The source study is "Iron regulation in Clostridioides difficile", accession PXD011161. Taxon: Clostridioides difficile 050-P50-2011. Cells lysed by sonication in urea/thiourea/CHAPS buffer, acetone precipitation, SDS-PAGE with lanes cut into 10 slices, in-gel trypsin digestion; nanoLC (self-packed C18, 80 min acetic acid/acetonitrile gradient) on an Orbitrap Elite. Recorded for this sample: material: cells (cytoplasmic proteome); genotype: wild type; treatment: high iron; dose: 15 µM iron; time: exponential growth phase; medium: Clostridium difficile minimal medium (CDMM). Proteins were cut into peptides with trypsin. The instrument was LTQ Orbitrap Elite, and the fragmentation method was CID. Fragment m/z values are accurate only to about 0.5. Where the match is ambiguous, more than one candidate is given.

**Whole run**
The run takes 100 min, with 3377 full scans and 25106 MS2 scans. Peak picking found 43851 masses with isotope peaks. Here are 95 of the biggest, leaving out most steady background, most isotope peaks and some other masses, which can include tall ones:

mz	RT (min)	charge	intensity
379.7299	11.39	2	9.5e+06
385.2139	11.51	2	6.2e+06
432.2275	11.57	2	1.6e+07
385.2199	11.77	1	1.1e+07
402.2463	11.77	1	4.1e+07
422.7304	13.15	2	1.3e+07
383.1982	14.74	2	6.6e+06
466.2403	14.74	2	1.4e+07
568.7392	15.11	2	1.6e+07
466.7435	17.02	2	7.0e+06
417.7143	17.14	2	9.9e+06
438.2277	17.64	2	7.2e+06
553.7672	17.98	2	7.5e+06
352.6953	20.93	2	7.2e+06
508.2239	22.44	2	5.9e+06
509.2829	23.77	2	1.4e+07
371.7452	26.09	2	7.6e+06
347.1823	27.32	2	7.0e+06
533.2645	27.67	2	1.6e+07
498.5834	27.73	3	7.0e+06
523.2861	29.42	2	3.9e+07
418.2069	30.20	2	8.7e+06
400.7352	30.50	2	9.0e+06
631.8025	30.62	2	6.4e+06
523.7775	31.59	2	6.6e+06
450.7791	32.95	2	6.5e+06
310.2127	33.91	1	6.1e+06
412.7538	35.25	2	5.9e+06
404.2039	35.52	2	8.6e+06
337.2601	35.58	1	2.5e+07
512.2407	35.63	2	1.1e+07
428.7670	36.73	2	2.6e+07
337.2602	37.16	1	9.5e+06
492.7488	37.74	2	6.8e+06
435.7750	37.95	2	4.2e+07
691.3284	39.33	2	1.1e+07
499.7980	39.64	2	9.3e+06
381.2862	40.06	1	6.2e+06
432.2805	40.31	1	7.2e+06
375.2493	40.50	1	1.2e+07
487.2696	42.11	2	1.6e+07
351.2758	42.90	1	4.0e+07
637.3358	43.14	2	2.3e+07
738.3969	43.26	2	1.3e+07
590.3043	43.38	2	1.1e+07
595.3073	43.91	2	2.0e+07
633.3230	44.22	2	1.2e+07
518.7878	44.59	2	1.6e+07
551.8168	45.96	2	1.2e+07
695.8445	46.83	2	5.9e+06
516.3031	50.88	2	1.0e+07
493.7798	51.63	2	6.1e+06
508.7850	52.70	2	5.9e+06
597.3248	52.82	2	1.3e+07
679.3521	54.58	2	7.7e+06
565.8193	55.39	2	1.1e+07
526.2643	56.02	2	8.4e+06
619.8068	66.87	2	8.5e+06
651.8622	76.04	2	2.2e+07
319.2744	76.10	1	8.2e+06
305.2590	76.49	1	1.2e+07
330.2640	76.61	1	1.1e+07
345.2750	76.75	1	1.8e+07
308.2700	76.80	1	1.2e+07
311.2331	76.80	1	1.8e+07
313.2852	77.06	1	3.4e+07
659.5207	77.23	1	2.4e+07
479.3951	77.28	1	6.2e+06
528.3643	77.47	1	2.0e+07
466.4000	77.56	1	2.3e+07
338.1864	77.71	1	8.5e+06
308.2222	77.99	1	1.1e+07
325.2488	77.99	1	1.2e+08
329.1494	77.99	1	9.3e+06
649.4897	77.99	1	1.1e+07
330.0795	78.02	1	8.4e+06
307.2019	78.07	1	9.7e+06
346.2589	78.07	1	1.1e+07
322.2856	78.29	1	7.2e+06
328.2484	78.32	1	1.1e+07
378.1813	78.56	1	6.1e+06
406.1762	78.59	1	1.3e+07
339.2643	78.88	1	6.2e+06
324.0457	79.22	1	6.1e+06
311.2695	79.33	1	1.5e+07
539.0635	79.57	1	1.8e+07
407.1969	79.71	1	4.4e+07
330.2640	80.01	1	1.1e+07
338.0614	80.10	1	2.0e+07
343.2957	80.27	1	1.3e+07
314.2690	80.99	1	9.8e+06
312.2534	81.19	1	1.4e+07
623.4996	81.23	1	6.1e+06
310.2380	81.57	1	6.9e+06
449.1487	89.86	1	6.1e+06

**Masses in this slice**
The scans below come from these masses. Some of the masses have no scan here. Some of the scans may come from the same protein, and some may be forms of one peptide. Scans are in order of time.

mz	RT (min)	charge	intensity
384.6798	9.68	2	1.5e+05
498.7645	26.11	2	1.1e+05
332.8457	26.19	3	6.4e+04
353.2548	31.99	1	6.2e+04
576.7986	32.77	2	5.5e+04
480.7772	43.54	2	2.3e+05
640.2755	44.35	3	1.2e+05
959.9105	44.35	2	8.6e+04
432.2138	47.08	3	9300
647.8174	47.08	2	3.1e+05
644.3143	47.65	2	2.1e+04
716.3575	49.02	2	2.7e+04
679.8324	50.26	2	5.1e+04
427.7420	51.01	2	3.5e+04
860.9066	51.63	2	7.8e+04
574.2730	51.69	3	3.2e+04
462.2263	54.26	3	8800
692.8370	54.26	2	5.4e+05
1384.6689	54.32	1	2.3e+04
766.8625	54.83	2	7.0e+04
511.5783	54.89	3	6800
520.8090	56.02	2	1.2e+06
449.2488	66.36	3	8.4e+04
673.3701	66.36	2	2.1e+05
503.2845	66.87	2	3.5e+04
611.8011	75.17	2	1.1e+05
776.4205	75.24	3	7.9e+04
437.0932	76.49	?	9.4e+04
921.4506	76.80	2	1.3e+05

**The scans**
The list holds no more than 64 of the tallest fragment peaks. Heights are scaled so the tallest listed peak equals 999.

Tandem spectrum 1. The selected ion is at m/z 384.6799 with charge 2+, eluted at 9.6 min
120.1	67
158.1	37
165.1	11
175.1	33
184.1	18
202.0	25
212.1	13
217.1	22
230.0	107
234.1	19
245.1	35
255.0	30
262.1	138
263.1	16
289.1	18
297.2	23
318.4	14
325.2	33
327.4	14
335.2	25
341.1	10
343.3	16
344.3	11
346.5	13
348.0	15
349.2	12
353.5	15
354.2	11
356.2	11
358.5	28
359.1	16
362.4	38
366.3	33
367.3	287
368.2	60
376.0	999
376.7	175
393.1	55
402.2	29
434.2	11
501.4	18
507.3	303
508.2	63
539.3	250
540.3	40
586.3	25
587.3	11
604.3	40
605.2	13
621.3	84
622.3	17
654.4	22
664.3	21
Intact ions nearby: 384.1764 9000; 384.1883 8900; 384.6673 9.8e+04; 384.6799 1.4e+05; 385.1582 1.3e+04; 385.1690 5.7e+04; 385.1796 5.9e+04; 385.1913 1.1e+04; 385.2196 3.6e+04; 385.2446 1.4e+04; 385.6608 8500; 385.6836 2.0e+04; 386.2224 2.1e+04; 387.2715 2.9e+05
Peptide: FNGDTSK - very strong, 98%
Identified fragments: 335.2 y3 +TSK, 507.3 y5 +GD, 621.3 y6 +N, 262.1 b2 +FN, 245.1 b2-NH3, 376.0 precursor-H2O^2, 508.2 y5 13C

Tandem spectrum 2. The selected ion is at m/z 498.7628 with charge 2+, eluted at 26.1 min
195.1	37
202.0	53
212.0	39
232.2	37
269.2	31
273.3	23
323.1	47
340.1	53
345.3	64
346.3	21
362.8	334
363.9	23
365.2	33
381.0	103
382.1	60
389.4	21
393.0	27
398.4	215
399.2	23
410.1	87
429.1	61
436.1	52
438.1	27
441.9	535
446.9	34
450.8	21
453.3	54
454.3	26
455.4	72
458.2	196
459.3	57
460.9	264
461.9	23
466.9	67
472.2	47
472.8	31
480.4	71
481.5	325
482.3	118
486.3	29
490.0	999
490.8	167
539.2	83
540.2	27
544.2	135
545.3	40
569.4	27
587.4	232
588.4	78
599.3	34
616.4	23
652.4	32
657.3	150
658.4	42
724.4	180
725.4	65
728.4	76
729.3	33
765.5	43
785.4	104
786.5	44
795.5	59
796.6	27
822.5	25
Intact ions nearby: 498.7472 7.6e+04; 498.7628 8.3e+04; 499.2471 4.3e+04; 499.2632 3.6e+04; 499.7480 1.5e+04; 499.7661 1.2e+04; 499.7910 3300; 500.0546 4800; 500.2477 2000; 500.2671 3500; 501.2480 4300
Peptide: SNAHELLGR - very strong, 99%
Identified fragments: 232.2 y2 +GR, 345.3 y3 +L, 458.2 y4 +L, 587.4 y5 +E, 724.4 y6 +H, 362.8 y6^2, 795.5 y7 +A, 398.4 y7^2, 202.0 b2 +SN, 273.3 b3 +A, 410.1 b4 +H, 539.2 b5 +E, 652.4 b6 +L, 765.5 b7 +L, 822.5 b8 +G, 569.4 y5-H2O, 490.0 precursor-H2O^2, 459.3 y4 13C, 540.2 b5 13C, 588.4 y5 13C, 725.4 y6 13C, 796.6 y7 13C

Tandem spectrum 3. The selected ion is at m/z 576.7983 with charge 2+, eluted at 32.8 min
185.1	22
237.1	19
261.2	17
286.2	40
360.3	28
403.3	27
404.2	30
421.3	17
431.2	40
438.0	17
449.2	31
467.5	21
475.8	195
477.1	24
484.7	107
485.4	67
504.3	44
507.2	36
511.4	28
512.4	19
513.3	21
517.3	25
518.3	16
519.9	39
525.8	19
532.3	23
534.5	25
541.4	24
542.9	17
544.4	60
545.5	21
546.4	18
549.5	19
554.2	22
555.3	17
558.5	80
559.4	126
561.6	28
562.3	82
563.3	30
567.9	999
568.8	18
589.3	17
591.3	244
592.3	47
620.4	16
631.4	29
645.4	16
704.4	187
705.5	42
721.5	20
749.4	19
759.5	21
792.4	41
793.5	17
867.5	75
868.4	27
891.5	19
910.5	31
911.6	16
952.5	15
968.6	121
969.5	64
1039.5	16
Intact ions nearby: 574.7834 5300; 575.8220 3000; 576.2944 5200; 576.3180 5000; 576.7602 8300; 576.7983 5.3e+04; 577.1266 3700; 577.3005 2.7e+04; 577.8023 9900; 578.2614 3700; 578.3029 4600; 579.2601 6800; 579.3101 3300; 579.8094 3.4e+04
Peptide: LATYLSNNEK - very strong, 99%
Identified fragments: 504.3 y4, 591.3 y5 +S, 704.4 y6 +L, 867.5 y7 +Y, 968.6 y8 +T, 484.7 y8^2, 185.1 b2 +LA, 286.2 b3 +T, 449.2 b4 +Y, 562.3 b5 +L, 475.8 y8-H2O^2, 431.2 b4-H2O, 544.4 b5-H2O, 631.4 b6-H2O, 567.9 precursor-H2O^2, 545.5 b5-H2O 13C, 563.3 b5 13C, 592.3 y5 13C, 705.5 y6 13C, 868.4 y7 13C, 969.5 y8 13C

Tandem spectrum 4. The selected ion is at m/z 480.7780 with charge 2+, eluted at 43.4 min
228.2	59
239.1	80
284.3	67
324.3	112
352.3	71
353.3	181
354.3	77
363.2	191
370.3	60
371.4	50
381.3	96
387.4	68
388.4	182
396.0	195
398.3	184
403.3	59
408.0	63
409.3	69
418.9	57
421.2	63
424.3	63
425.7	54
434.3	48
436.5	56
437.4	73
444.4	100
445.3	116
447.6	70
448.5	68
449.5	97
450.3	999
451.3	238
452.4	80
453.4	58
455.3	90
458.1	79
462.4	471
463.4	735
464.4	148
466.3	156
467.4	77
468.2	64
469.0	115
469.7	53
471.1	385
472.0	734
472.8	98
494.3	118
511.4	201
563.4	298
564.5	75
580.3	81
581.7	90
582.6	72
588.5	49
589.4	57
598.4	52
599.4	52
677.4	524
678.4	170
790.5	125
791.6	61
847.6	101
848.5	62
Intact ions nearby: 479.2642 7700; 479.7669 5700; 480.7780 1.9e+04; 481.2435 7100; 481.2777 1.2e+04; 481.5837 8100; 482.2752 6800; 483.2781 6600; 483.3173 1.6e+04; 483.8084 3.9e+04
Peptide: LGLNLSSTR - very strong, 99%
Identified fragments: 363.2 y3 +STR, 450.3 y4 +S, 563.4 y5 +L, 677.4 y6 +N, 790.5 y7 +L, 396.0 y7^2, 847.6 y8 +G, 424.3 y8^2, 284.3 b3 +LGL, 398.3 b4 +N, 511.4 b5 +L, 598.4 b6 +S, 381.3 b4-NH3, 494.3 b5-NH3, 580.3 b6-H2O, 370.3 a4, 472.0 precursor-H2O^2, 451.3 y4 13C, 564.5 y5 13C, 678.4 y6 13C, 791.6 y7 13C, 848.5 y8 13C

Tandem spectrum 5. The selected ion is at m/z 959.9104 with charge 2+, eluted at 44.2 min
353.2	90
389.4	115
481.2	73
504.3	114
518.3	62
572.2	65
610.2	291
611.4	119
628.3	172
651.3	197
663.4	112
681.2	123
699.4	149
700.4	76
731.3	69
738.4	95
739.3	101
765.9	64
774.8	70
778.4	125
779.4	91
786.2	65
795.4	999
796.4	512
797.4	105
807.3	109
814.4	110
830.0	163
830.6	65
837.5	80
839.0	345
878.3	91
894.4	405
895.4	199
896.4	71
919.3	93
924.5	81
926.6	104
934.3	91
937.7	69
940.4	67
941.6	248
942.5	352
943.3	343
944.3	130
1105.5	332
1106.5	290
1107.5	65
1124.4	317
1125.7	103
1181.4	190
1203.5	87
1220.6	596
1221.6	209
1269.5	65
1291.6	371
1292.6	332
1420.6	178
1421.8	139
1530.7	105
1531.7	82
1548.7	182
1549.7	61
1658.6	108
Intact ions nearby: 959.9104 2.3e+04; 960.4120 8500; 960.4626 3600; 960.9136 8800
Peptide: ELQQEADFYGSM[+15.9949]DGANK - very strong, 99%
Identified fragments: 504.3 y5, 651.3 y6 +M[+15.9949], 738.4 y7 +S, 795.4 y8 +G, 1105.5 y10 +FY, 1220.6 y11 +D, 1291.6 y12 +A, 1420.6 y13 +E, 1548.7 y14 +Q, 774.8 y14^2, 839.0 y15^2 +Q, 628.3 b5, 699.4 b6 +A, 814.4 b7 +D, 1124.4 b9 +FY, 1530.7 b13, 1658.6 b15 +GA, 778.4 y8-NH3, 940.4 y9-H2O, 1203.5 y11-NH3, 765.9 y14-H2O^2, 353.2 b3-H2O, 481.2 b4-H2O, 610.2 b5-H2O, 681.2 b6-H2O, 389.4 y4 or y8-H2O^2, 700.4 b6 13C, 796.4 y8 13C, 1106.5 y10 13C, 1221.6 y11 13C, 1292.6 y12 13C, 1549.7 y14 13C

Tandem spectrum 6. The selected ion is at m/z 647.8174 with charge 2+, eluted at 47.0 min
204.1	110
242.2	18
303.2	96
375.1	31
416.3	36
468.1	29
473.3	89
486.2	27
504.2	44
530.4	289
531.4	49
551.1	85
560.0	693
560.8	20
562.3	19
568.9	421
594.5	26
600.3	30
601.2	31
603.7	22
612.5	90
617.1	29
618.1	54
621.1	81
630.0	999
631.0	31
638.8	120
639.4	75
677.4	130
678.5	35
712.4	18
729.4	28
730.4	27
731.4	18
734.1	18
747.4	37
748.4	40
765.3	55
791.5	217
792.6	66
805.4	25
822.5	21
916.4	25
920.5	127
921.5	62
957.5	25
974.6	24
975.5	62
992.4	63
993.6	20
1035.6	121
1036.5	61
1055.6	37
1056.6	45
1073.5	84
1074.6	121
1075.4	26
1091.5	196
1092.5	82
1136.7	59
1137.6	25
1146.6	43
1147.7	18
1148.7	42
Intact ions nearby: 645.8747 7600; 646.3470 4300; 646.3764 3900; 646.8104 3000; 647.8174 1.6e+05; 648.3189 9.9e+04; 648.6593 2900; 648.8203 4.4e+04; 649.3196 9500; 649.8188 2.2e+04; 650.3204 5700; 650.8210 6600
Peptide: ASTDENFGGLVGK - very strong, 99%
Identified fragments: 204.1 y2 +GK, 303.2 y3 +V, 416.3 y4 +L, 473.3 y5 +G, 530.4 y6 +G, 677.4 y7 +F, 791.5 y8 +N, 920.5 y9 +E, 1035.6 y10 +D, 1136.7 y11 +T, 568.9 y11^2, 612.5 y12^2 +S, 375.1 b4, 504.2 b5 +E, 765.3 b7 +NF, 822.5 b8 +G, 992.4 b10 +GL, 1091.5 b11 +V, 1148.7 b12 +G, 560.0 y11-H2O^2, 242.2 b3-H2O, 486.2 b5-H2O, 600.3 b6-H2O, 601.2 b6-NH3, 747.4 b7-H2O, 805.4 b8-NH3, 974.6 b10-H2O, 1073.5 b11-H2O, 1074.6 b11-NH3, 638.8 precursor-H2O^2, 531.4 y6 13C, 678.5 y7 13C, 792.6 y8 13C, 921.5 y9 13C, 993.6 b10 13C, 1036.5 y10 13C, 1075.4 b11-NH3 13C, 1092.5 b11 13C, 1137.6 y11 13C

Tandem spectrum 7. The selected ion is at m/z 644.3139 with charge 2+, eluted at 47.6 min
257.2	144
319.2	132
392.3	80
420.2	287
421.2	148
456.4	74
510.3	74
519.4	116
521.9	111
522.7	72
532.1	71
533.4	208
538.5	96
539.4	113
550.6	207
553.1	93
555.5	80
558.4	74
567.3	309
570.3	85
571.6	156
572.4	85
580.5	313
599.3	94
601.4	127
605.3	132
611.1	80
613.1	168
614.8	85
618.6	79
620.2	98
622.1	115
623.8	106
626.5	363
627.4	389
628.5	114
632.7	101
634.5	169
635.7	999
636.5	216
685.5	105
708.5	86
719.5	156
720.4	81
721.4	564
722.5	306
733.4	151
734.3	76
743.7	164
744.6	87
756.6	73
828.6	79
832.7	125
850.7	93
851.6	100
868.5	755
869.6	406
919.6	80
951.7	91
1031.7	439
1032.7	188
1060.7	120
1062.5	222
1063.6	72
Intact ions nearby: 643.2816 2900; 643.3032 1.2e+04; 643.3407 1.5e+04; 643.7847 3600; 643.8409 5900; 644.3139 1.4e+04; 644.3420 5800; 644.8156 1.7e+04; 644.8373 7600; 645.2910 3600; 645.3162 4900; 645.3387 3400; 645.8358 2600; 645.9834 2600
Peptide: AGQYFSTLTDGK - very strong, 99%
Identified fragments: 319.2 y3 +DGK, 533.4 y5 +LT, 634.5 y6 +T, 721.4 y7 +S, 868.5 y8 +F, 1031.7 y9 +Y, 580.5 y10^2 +Q, 257.2 b3 +AGQ, 567.3 b5 +YF, 392.3 a4, 539.4 a5, 420.2 y4 or b4, 635.7 precursor-H2O^2, 722.5 y7 13C, 869.6 y8 13C, 1032.7 y9 13C

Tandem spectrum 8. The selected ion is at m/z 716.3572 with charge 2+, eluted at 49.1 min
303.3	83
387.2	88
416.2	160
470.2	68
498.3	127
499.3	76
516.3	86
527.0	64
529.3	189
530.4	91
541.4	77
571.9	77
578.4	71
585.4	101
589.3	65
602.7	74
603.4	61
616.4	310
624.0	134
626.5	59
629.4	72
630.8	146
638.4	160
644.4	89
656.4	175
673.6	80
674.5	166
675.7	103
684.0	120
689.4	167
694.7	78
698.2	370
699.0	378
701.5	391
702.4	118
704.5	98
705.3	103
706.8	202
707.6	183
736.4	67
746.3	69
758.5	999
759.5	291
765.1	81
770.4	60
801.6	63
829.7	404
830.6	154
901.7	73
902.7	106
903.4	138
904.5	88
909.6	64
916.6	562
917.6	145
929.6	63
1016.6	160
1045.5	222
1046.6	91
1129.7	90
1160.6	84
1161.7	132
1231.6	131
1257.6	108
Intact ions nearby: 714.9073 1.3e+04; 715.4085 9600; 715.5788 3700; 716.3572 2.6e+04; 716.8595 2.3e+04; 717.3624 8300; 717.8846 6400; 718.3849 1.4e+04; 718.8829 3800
Peptide: SLADESAGGDLLQR - very strong, 99%
Identified fragments: 303.3 y2 +QR, 416.2 y3 +L, 529.3 y4 +L, 644.4 y5 +D, 701.5 y6 +G, 758.5 y7 +G, 829.7 y8 +A, 916.6 y9 +S, 1045.5 y10 +E, 1160.6 y11 +D, 1231.6 y12 +A, 616.4 y12^2, 387.2 b4, 516.3 b5 +E, 603.4 b6 +S, 674.5 b7 +A, 903.4 b10 +GGD, 1016.6 b11 +L, 1129.7 b12 +L, 1257.6 b13 +Q, 626.5 y5-H2O, 571.9 y11-H2O^2, 498.3 b5-H2O, 585.4 b6-H2O, 656.4 b7-H2O, 770.4 b9-H2O, 707.6 precursor-H2O^2, 702.4 y6 13C, 759.5 y7 13C, 830.6 y8 13C, 904.5 b10 13C, 917.6 y9 13C, 1046.6 y10 13C

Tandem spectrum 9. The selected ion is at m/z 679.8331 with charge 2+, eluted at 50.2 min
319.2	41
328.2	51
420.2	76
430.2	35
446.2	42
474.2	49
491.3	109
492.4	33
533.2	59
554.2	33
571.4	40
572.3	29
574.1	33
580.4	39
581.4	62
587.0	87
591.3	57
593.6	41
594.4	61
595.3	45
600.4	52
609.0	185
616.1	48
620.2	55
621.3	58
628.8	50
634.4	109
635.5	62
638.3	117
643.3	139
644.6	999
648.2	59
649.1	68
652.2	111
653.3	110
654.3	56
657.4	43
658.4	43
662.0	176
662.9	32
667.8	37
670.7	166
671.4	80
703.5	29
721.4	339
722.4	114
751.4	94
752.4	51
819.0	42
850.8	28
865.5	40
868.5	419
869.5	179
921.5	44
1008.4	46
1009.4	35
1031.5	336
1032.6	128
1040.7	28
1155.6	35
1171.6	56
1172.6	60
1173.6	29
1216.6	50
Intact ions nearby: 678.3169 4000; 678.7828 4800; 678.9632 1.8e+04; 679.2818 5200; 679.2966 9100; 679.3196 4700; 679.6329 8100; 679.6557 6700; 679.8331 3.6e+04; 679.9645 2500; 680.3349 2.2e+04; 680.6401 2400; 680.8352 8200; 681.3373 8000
Against scan 7, this peptide measures about 71.04 Da heavier. Recurring here: scan 7's y3, y5, y6, y7, y8, y9 and y10^2. Shifted by that mass: scan 7's b3 to 328.2 (b4 here), b5 to 638.3 (b6 here).
Peptide: AAGQYFSTLTDGK - very strong, 99%
Identified fragments: 319.2 y3 +DGK, 420.2 y4 +T, 533.2 y5 +L, 634.4 y6 +T, 721.4 y7 +S, 868.5 y8 +F, 1031.5 y9 +Y, 580.4 y10^2 +Q, 1216.6 y11 +G, 609.0 y11^2, 644.6 y12^2 +A, 328.2 b4, 491.3 b5 +Y, 638.3 b6 +F, 1155.6 b11, 703.5 y7-H2O, 474.2 b5-NH3, 621.3 b6-NH3, 921.5 b9-H2O, 670.7 precursor-H2O^2, 492.4 b5 13C, 722.4 y7 13C, 869.5 y8 13C, 1032.6 y9 13C

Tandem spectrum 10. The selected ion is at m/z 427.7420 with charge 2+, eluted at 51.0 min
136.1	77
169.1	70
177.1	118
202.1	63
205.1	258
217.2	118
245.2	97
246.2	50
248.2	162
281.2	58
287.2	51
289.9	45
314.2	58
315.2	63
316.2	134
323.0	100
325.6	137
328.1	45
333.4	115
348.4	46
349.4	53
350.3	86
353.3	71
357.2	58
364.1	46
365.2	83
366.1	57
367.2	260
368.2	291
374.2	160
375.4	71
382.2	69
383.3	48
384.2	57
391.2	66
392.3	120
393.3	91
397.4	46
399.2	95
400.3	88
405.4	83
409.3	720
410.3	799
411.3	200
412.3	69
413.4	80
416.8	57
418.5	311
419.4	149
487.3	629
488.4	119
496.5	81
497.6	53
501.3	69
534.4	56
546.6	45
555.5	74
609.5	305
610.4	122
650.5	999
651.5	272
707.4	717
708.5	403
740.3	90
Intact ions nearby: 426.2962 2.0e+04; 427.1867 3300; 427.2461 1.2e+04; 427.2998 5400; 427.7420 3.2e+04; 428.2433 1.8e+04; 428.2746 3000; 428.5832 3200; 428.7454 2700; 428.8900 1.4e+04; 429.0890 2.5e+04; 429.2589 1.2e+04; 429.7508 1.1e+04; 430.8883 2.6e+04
Peptide: FGYINLK - very strong, 98%
Identified fragments: 374.2 y3 +NLK, 487.3 y4 +I, 650.5 y5 +Y, 707.4 y6 +G, 205.1 b2 +FG, 368.2 b3 +Y, 357.2 y3-NH3, 177.1 a2, 418.5 precursor-H2O^2, 136.1 imm Y, 488.4 y4 13C, 651.5 y5 13C, 708.5 y6 13C

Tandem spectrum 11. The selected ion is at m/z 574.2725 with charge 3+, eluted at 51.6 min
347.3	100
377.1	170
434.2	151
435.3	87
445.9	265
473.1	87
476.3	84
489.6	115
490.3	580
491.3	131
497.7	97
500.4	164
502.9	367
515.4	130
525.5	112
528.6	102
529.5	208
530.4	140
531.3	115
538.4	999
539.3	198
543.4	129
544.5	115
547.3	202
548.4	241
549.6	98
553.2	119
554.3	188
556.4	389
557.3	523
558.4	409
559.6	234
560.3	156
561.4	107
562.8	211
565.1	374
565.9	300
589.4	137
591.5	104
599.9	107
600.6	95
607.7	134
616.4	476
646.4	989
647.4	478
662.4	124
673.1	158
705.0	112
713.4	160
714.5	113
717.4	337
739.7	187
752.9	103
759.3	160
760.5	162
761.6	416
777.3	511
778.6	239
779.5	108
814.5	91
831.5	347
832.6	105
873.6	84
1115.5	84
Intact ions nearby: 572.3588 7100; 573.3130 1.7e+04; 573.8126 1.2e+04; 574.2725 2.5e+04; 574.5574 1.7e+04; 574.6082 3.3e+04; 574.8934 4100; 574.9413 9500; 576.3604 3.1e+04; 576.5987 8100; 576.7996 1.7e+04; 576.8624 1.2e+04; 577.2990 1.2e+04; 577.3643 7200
Peptide: QM[+15.9949]SIDADLNAGVIDDK - very strong, 99%
Identified fragments: 377.1 y3 +DDK, 490.3 y4 +I, 589.4 y5 +V, 646.4 y6 +G, 717.4 y7 +A, 831.5 y8 +N, 473.1 y9^2 +L, 476.3 b4, 662.4 b6 +DA, 777.3 b7 +D, 445.9 b8^2 +L, 502.9 b9^2 +N, 538.4 b10^2 +A, 616.4 b12^2 +GV, 673.1 b13^2 +I, 814.5 y8-NH3, 529.5 b10-H2O^2, 491.3 y4 13C, 647.4 y6 13C, 832.6 y8 13C

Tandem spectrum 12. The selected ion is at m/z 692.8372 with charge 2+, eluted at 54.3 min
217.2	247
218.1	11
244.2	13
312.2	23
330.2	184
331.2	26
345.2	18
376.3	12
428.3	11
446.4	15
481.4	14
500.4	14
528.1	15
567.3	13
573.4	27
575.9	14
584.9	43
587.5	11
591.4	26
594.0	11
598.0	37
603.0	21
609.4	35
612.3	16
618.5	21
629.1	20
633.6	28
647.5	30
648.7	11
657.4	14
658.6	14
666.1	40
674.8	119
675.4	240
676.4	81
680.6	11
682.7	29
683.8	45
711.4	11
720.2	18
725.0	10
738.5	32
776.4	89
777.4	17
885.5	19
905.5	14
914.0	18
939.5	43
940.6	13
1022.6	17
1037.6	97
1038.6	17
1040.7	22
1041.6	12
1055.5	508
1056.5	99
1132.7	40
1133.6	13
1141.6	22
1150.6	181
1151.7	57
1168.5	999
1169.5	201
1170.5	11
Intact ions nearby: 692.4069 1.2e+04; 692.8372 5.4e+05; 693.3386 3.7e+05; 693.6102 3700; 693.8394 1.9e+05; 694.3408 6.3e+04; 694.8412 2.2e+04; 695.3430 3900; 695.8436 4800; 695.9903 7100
Peptide: TAATTYEM[+15.9949]GILPT - very strong, 99%
Identified fragments: 217.2 y2 +PT, 330.2 y3 +L, 776.4 y7, 939.5 y8 +Y, 1040.7 y9 +T, 1141.6 y10 +T, 609.4 b6, 738.5 b7 +E, 1055.5 b10 +M[+15.9949]GI, 1168.5 b11 +L, 312.2 y3-H2O, 591.4 b6-H2O, 1037.6 b10-H2O, 1150.6 b11-H2O, 683.8 precursor-H2O^2, 777.4 y7 13C, 940.6 y8 13C, 1038.6 b10-H2O 13C, 1041.6 y9 13C, 1056.5 b10 13C, 1151.7 b11-H2O 13C, 1169.5 b11 13C

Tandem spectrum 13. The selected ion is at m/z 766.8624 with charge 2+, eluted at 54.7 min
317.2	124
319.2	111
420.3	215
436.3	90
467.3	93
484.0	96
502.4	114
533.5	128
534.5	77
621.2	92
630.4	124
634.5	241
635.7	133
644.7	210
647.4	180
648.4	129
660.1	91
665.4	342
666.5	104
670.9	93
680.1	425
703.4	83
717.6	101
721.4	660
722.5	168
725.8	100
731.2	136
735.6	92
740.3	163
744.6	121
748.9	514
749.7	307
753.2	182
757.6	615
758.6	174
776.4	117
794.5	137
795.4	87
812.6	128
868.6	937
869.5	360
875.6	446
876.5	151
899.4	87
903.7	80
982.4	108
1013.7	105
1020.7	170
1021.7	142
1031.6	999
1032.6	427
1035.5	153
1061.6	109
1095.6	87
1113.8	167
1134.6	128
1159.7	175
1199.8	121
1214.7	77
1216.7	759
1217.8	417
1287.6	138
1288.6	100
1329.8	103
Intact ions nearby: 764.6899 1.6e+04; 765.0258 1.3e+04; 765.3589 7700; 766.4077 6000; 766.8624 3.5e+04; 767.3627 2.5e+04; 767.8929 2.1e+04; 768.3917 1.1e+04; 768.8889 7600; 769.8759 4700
Relative to scan 9, the neutral mass is about 174.06 Da heavier. Shared peaks include scan 9's y3, y4, y5, y6, y7, y8, y9 and y11. Moved by the same mass: that scan's b4 to 502.4 (b6 here), b5 to 665.4 (b7 here), b6 to 812.6 (b8 here), b11 to 1329.8 (b13 here).
Peptide: SSAAGQYFSTLTDGK - very strong, 99%
Identified fragments: 319.2 y3 +DGK, 420.3 y4 +T, 533.5 y5 +L, 634.5 y6 +T, 721.4 y7 +S, 868.6 y8 +F, 1031.6 y9 +Y, 1159.7 y10 +Q, 1216.7 y11 +G, 1287.6 y12 +A, 680.1 y13^2 +A, 317.2 b4, 502.4 b6 +GQ, 665.4 b7 +Y, 812.6 b8 +F, 899.4 b9 +S, 1113.8 b11 +TL, 1214.7 b12 +T, 1329.8 b13 +D, 703.4 y7-H2O, 647.4 b7-H2O, 794.5 b8-H2O, 1095.6 b11-H2O, 757.6 precursor-H2O^2, 635.7 y6 13C, 666.5 b7 13C, 722.5 y7 13C, 795.4 b8-H2O 13C, 869.5 y8 13C, 1032.6 y9 13C, 1217.8 y11 13C, 1288.6 y12 13C

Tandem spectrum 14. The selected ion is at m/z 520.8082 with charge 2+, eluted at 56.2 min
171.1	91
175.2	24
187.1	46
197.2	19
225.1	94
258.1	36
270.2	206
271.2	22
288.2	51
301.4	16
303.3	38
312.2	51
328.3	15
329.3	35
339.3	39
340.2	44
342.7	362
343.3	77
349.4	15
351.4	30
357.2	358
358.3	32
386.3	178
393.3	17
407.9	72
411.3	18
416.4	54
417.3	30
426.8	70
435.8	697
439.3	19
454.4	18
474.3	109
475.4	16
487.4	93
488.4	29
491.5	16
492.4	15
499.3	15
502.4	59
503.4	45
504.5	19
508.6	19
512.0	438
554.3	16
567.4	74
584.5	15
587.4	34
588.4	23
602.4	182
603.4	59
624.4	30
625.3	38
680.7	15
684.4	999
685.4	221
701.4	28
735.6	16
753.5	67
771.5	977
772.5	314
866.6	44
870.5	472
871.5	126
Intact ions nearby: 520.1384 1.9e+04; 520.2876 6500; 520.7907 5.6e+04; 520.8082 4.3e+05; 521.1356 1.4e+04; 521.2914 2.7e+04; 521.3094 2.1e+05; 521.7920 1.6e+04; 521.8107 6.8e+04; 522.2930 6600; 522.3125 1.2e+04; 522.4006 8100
Peptide: GIVSPLGEIR - very strong, 99%
Identified fragments: 175.2 y1 +R, 288.2 y2 +I, 417.3 y3 +E, 474.3 y4 +G, 587.4 y5 +L, 684.4 y6 +P, 342.7 y6^2, 771.5 y7 +S, 386.3 y7^2, 870.5 y8 +V, 435.8 y8^2, 171.1 b2 +GI, 270.2 b3 +V, 357.2 b4 +S, 567.4 b6 +PL, 624.4 b7 +G, 866.6 b9 +EI, 339.3 b4-H2O, 329.3 a4, 512.0 precursor-H2O^2, 358.3 b4 13C, 475.4 y4 13C, 685.4 y6 13C, 772.5 y7 13C, 871.5 y8 13C

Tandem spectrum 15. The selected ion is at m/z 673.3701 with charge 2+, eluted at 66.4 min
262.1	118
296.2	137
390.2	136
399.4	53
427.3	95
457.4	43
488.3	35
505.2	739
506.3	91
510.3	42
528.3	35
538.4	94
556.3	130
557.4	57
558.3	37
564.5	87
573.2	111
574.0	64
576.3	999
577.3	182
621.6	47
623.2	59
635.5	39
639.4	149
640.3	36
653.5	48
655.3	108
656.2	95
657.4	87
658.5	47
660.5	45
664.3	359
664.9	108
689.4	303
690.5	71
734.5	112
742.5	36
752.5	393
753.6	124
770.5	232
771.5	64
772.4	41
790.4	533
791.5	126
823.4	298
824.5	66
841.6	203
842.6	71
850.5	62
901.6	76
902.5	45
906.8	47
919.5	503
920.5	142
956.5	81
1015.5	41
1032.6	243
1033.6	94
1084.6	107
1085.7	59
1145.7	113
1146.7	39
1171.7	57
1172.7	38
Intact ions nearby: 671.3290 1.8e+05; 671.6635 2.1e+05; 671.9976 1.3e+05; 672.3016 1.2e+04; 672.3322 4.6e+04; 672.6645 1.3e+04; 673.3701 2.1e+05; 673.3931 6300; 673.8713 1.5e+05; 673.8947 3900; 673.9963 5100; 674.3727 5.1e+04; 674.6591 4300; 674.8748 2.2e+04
Peptide: VTILETLADQSR - very strong, 99%
Identified fragments: 262.1 y2 +SR, 390.2 y3 +Q, 505.2 y4 +D, 576.3 y5 +A, 689.4 y6 +L, 790.4 y7 +T, 919.5 y8 +E, 1032.6 y9 +L, 1145.7 y10 +I, 427.3 b4, 556.3 b5 +E, 657.4 b6 +T, 770.5 b7 +L, 841.6 b8 +A, 956.5 b9 +D, 1084.6 b10 +Q, 1171.7 b11 +S, 488.3 y4-NH3, 901.6 y8-H2O, 1015.5 y9-NH3, 564.5 y10-H2O^2, 296.2 b3-H2O, 538.4 b5-H2O, 639.4 b6-H2O, 752.5 b7-H2O, 823.4 b8-H2O, 399.4 a4, 528.3 a5, 742.5 a7, 664.3 precursor-H2O^2, 506.3 y4 13C, 557.4 b5 13C, 577.3 y5 13C, 640.3 b6-H2O 13C, 658.5 b6 13C, 690.5 y6 13C, 753.6 b7-H2O 13C, 771.5 b7 13C, 791.5 y7 13C, 842.6 b8 13C, 920.5 y8 13C, 1033.6 y9 13C, 1085.7 b10 13C, 1146.7 y10 13C, 1172.7 b11 13C

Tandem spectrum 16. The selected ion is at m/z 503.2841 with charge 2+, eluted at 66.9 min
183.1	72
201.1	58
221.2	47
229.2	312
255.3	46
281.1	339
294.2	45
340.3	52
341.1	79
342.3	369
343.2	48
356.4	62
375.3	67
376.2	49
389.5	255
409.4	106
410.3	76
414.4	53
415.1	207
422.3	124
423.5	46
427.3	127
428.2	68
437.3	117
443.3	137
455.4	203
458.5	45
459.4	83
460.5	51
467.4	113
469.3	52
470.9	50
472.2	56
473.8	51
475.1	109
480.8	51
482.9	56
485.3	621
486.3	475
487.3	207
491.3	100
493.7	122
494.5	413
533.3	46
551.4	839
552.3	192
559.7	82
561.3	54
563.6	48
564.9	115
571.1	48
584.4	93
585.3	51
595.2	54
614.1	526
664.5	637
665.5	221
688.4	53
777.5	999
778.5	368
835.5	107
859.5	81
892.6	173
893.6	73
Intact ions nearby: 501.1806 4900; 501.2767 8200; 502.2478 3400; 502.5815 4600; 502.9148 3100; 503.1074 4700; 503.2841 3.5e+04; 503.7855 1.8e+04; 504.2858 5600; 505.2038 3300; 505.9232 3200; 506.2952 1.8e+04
Peptide: LDLLEQFK - very strong, 99%
Identified fragments: 294.2 y2 +FK, 422.3 y3 +Q, 551.4 y4 +E, 664.5 y5 +L, 777.5 y6 +L, 389.5 y6^2, 892.6 y7 +D, 229.2 b2 +LD, 342.3 b3 +L, 455.4 b4 +L, 584.4 b5 +E, 859.5 b7 +QF, 533.3 y4-H2O, 437.3 b4-H2O, 201.1 a2, 427.3 a4, 494.5 precursor-H2O^2, 552.3 y4 13C, 665.5 y5 13C, 778.5 y6 13C, 893.6 y7 13C

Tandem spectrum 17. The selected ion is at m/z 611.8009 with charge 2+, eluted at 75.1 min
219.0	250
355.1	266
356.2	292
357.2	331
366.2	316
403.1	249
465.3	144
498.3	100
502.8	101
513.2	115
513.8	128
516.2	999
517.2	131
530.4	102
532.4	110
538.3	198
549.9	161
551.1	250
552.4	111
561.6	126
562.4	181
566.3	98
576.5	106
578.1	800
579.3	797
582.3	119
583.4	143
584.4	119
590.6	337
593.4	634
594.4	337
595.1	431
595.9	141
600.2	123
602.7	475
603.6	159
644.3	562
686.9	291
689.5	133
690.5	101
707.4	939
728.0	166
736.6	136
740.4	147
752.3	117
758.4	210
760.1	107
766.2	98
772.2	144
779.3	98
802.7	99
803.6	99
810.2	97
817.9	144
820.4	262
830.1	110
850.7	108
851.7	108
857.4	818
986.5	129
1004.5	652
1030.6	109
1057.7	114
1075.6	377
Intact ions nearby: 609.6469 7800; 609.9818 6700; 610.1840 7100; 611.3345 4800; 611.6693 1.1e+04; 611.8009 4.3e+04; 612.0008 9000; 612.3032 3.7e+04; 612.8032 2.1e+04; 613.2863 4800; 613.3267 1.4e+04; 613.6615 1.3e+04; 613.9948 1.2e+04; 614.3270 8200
Peptide: DSSLIQNVFAE - very strong, 99%
Identified fragments: 219.0 y2 +AE, 366.2 y3 +F, 465.3 y4 +V, 579.3 y5 +N, 707.4 y6 +Q, 820.4 y7 +I, 403.1 b4, 516.2 b5 +I, 644.3 b6 +Q, 758.4 b7 +N, 857.4 b8 +V, 1004.5 b9 +F, 1075.6 b10 +A, 498.3 b5-H2O, 740.4 b7-H2O, 986.5 b9-H2O, 602.7 precursor-H2O^2, 517.2 b5 13C

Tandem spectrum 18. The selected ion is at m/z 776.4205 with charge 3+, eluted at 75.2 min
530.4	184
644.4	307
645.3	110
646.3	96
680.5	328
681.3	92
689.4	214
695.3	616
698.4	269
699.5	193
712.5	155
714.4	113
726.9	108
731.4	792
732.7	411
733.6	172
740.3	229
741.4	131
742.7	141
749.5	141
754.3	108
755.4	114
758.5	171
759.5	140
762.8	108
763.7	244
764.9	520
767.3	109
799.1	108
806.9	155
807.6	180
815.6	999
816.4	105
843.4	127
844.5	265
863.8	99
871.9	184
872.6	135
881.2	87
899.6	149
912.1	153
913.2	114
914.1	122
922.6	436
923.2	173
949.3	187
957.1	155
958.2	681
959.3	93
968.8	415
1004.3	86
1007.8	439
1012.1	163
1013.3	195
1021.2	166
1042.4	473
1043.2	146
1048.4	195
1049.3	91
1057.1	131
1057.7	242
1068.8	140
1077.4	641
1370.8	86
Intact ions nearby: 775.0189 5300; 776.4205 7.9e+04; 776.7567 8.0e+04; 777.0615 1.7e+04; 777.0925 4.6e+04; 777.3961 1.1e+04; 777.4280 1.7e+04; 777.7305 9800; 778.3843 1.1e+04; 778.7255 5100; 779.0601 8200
Peptide: TIVVATLSPETEELISNNLQR - very strong, 99%
Identified fragments: 530.4 y4, 644.4 y5 +N, 731.4 y6 +S, 844.5 y7 +I, 815.6 y14^2, 871.9 y15^2 +L, 922.6 y16^2 +T, 958.2 y17^2 +A, 1007.8 y18^2 +V, 1057.1 y19^2 +V, 698.4 b7, 1370.8 b13, 799.1 b15^2 +LI, 899.6 b17^2 +SN, 1013.3 b19^2 +NL, 1077.4 b20^2 +Q, 680.5 b7-H2O, 714.4 y6-NH3 or y12-H2O^2, 645.3 y5 13C, 681.3 b7-H2O 13C

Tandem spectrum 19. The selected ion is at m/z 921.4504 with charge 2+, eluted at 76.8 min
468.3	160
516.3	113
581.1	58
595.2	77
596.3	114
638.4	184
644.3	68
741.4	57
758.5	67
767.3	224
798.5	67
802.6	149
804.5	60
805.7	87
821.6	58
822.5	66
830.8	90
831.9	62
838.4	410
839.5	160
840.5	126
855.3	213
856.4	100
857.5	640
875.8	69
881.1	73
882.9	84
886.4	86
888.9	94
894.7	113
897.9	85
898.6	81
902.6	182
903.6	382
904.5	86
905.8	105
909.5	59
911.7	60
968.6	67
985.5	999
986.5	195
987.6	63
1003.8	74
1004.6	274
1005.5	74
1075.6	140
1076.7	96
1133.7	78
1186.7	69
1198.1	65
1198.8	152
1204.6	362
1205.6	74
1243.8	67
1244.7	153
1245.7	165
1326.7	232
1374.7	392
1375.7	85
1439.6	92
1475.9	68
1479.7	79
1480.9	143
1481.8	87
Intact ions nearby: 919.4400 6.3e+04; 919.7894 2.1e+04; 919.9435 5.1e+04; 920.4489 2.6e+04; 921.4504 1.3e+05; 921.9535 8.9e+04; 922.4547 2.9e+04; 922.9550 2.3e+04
Relative to scan 17, this peptide measures about 619.30 Da heavier. Shared peaks include scan 17's b5, b6, b7, b8, b9 and b10. Moved by the same mass: that scan's y2 to 838.4 (y8 here), y3 to 985.5 (y9 here), y6 to 1326.7 (y12 here).
Peptide: DSSLIQNVFAEGITQGY - very strong, 99%
Identified fragments: 468.3 y4, 638.4 y6 +GI, 767.3 y7 +E, 838.4 y8 +A, 985.5 y9 +F, 1326.7 y12 +QNV, 516.3 b5, 644.3 b6 +Q, 758.5 b7 +N, 857.5 b8 +V, 1004.6 b9 +F, 1075.6 b10 +A, 1204.6 b11 +E, 1374.7 b13 +GI, 1475.9 b14 +T, 968.6 y9-NH3, 741.4 b7-NH3, 1186.7 b11-H2O, 1243.8 b12-H2O, 1244.7 b12-NH3, 839.5 y8 13C, 1005.5 b9 13C, 1076.7 b10 13C, 1205.6 b11 13C, 1375.7 b13 13C

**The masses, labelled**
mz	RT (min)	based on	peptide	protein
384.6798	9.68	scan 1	FNGDTSK	brnQ
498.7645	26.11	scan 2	SNAHELLGR	flhA
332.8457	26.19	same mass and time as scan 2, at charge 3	SNAHELLGR	flhA
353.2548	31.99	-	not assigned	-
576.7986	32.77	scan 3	LATYLSNNEK	Flagellar motor rotation protein MotA (A0AB74QF15)
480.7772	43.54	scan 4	LGLNLSSTR	flhA
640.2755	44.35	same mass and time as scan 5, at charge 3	ELQQEADFYGSM[+15.9949]DGANK	flhA
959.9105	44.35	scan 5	ELQQEADFYGSM[+15.9949]DGANK	flhA
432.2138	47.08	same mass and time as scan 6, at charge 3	ASTDENFGGLVGK	flhA
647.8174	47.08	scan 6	ASTDENFGGLVGK	flhA
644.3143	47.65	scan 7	AGQYFSTLTDGK	brnQ
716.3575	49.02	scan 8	SLADESAGGDLLQR	flhA
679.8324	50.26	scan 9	AAGQYFSTLTDGK	brnQ
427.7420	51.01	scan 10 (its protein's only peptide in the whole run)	FGYINLK	cbiQ (rests on one peptide)
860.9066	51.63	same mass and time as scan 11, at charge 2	QM[+15.9949]SIDADLNAGVIDDK	flhA
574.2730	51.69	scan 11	QM[+15.9949]SIDADLNAGVIDDK	flhA
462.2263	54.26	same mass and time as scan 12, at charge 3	TAATTYEM[+15.9949]GILPT	brnQ
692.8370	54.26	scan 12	TAATTYEM[+15.9949]GILPT	brnQ
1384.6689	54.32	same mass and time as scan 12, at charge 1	TAATTYEM[+15.9949]GILPT	brnQ
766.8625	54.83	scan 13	SSAAGQYFSTLTDGK	brnQ
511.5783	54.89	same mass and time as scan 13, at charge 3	SSAAGQYFSTLTDGK	brnQ
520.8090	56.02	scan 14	GIVSPLGEIR	brnQ
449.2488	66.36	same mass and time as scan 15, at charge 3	VTILETLADQSR	flhA
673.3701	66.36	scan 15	VTILETLADQSR	flhA
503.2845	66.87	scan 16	LDLLEQFK	Flagellar motor rotation protein MotA (A0AB74QF15)
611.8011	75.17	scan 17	DSSLIQNVFAE	brnQ
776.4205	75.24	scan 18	TIVVATLSPETEELISNNLQR	flhA
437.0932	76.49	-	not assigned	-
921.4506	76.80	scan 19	DSSLIQNVFAEGITQGY	brnQ

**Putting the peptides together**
- Scans 1, 7, 9, 12, 13, 14, 17 and 19: 8 peptides of Branched-chain amino acid transport system carrier protein (brnQ, A0A9P4D8H4). These scans cover residues 67-73, 103-115, 166-192 and 297-311 of its 430 residues.
- Scans 2, 4, 5, 6, 8, 11, 15 and 18: 8 peptides of Flagellar biosynthesis protein FlhA (flhA, Q18CZ8). These scans cover residues 76-84, 149-164, 172-188, 256-268, 360-373, 485-493, 542-553 and 583-603 of its 691 residues.
- Scans 3 and 16: 2 peptides of Flagellar motor rotation protein MotA (motA_2, A0AB74QF15). These scans cover residues 79-86 and 245-254 of its 272 residues.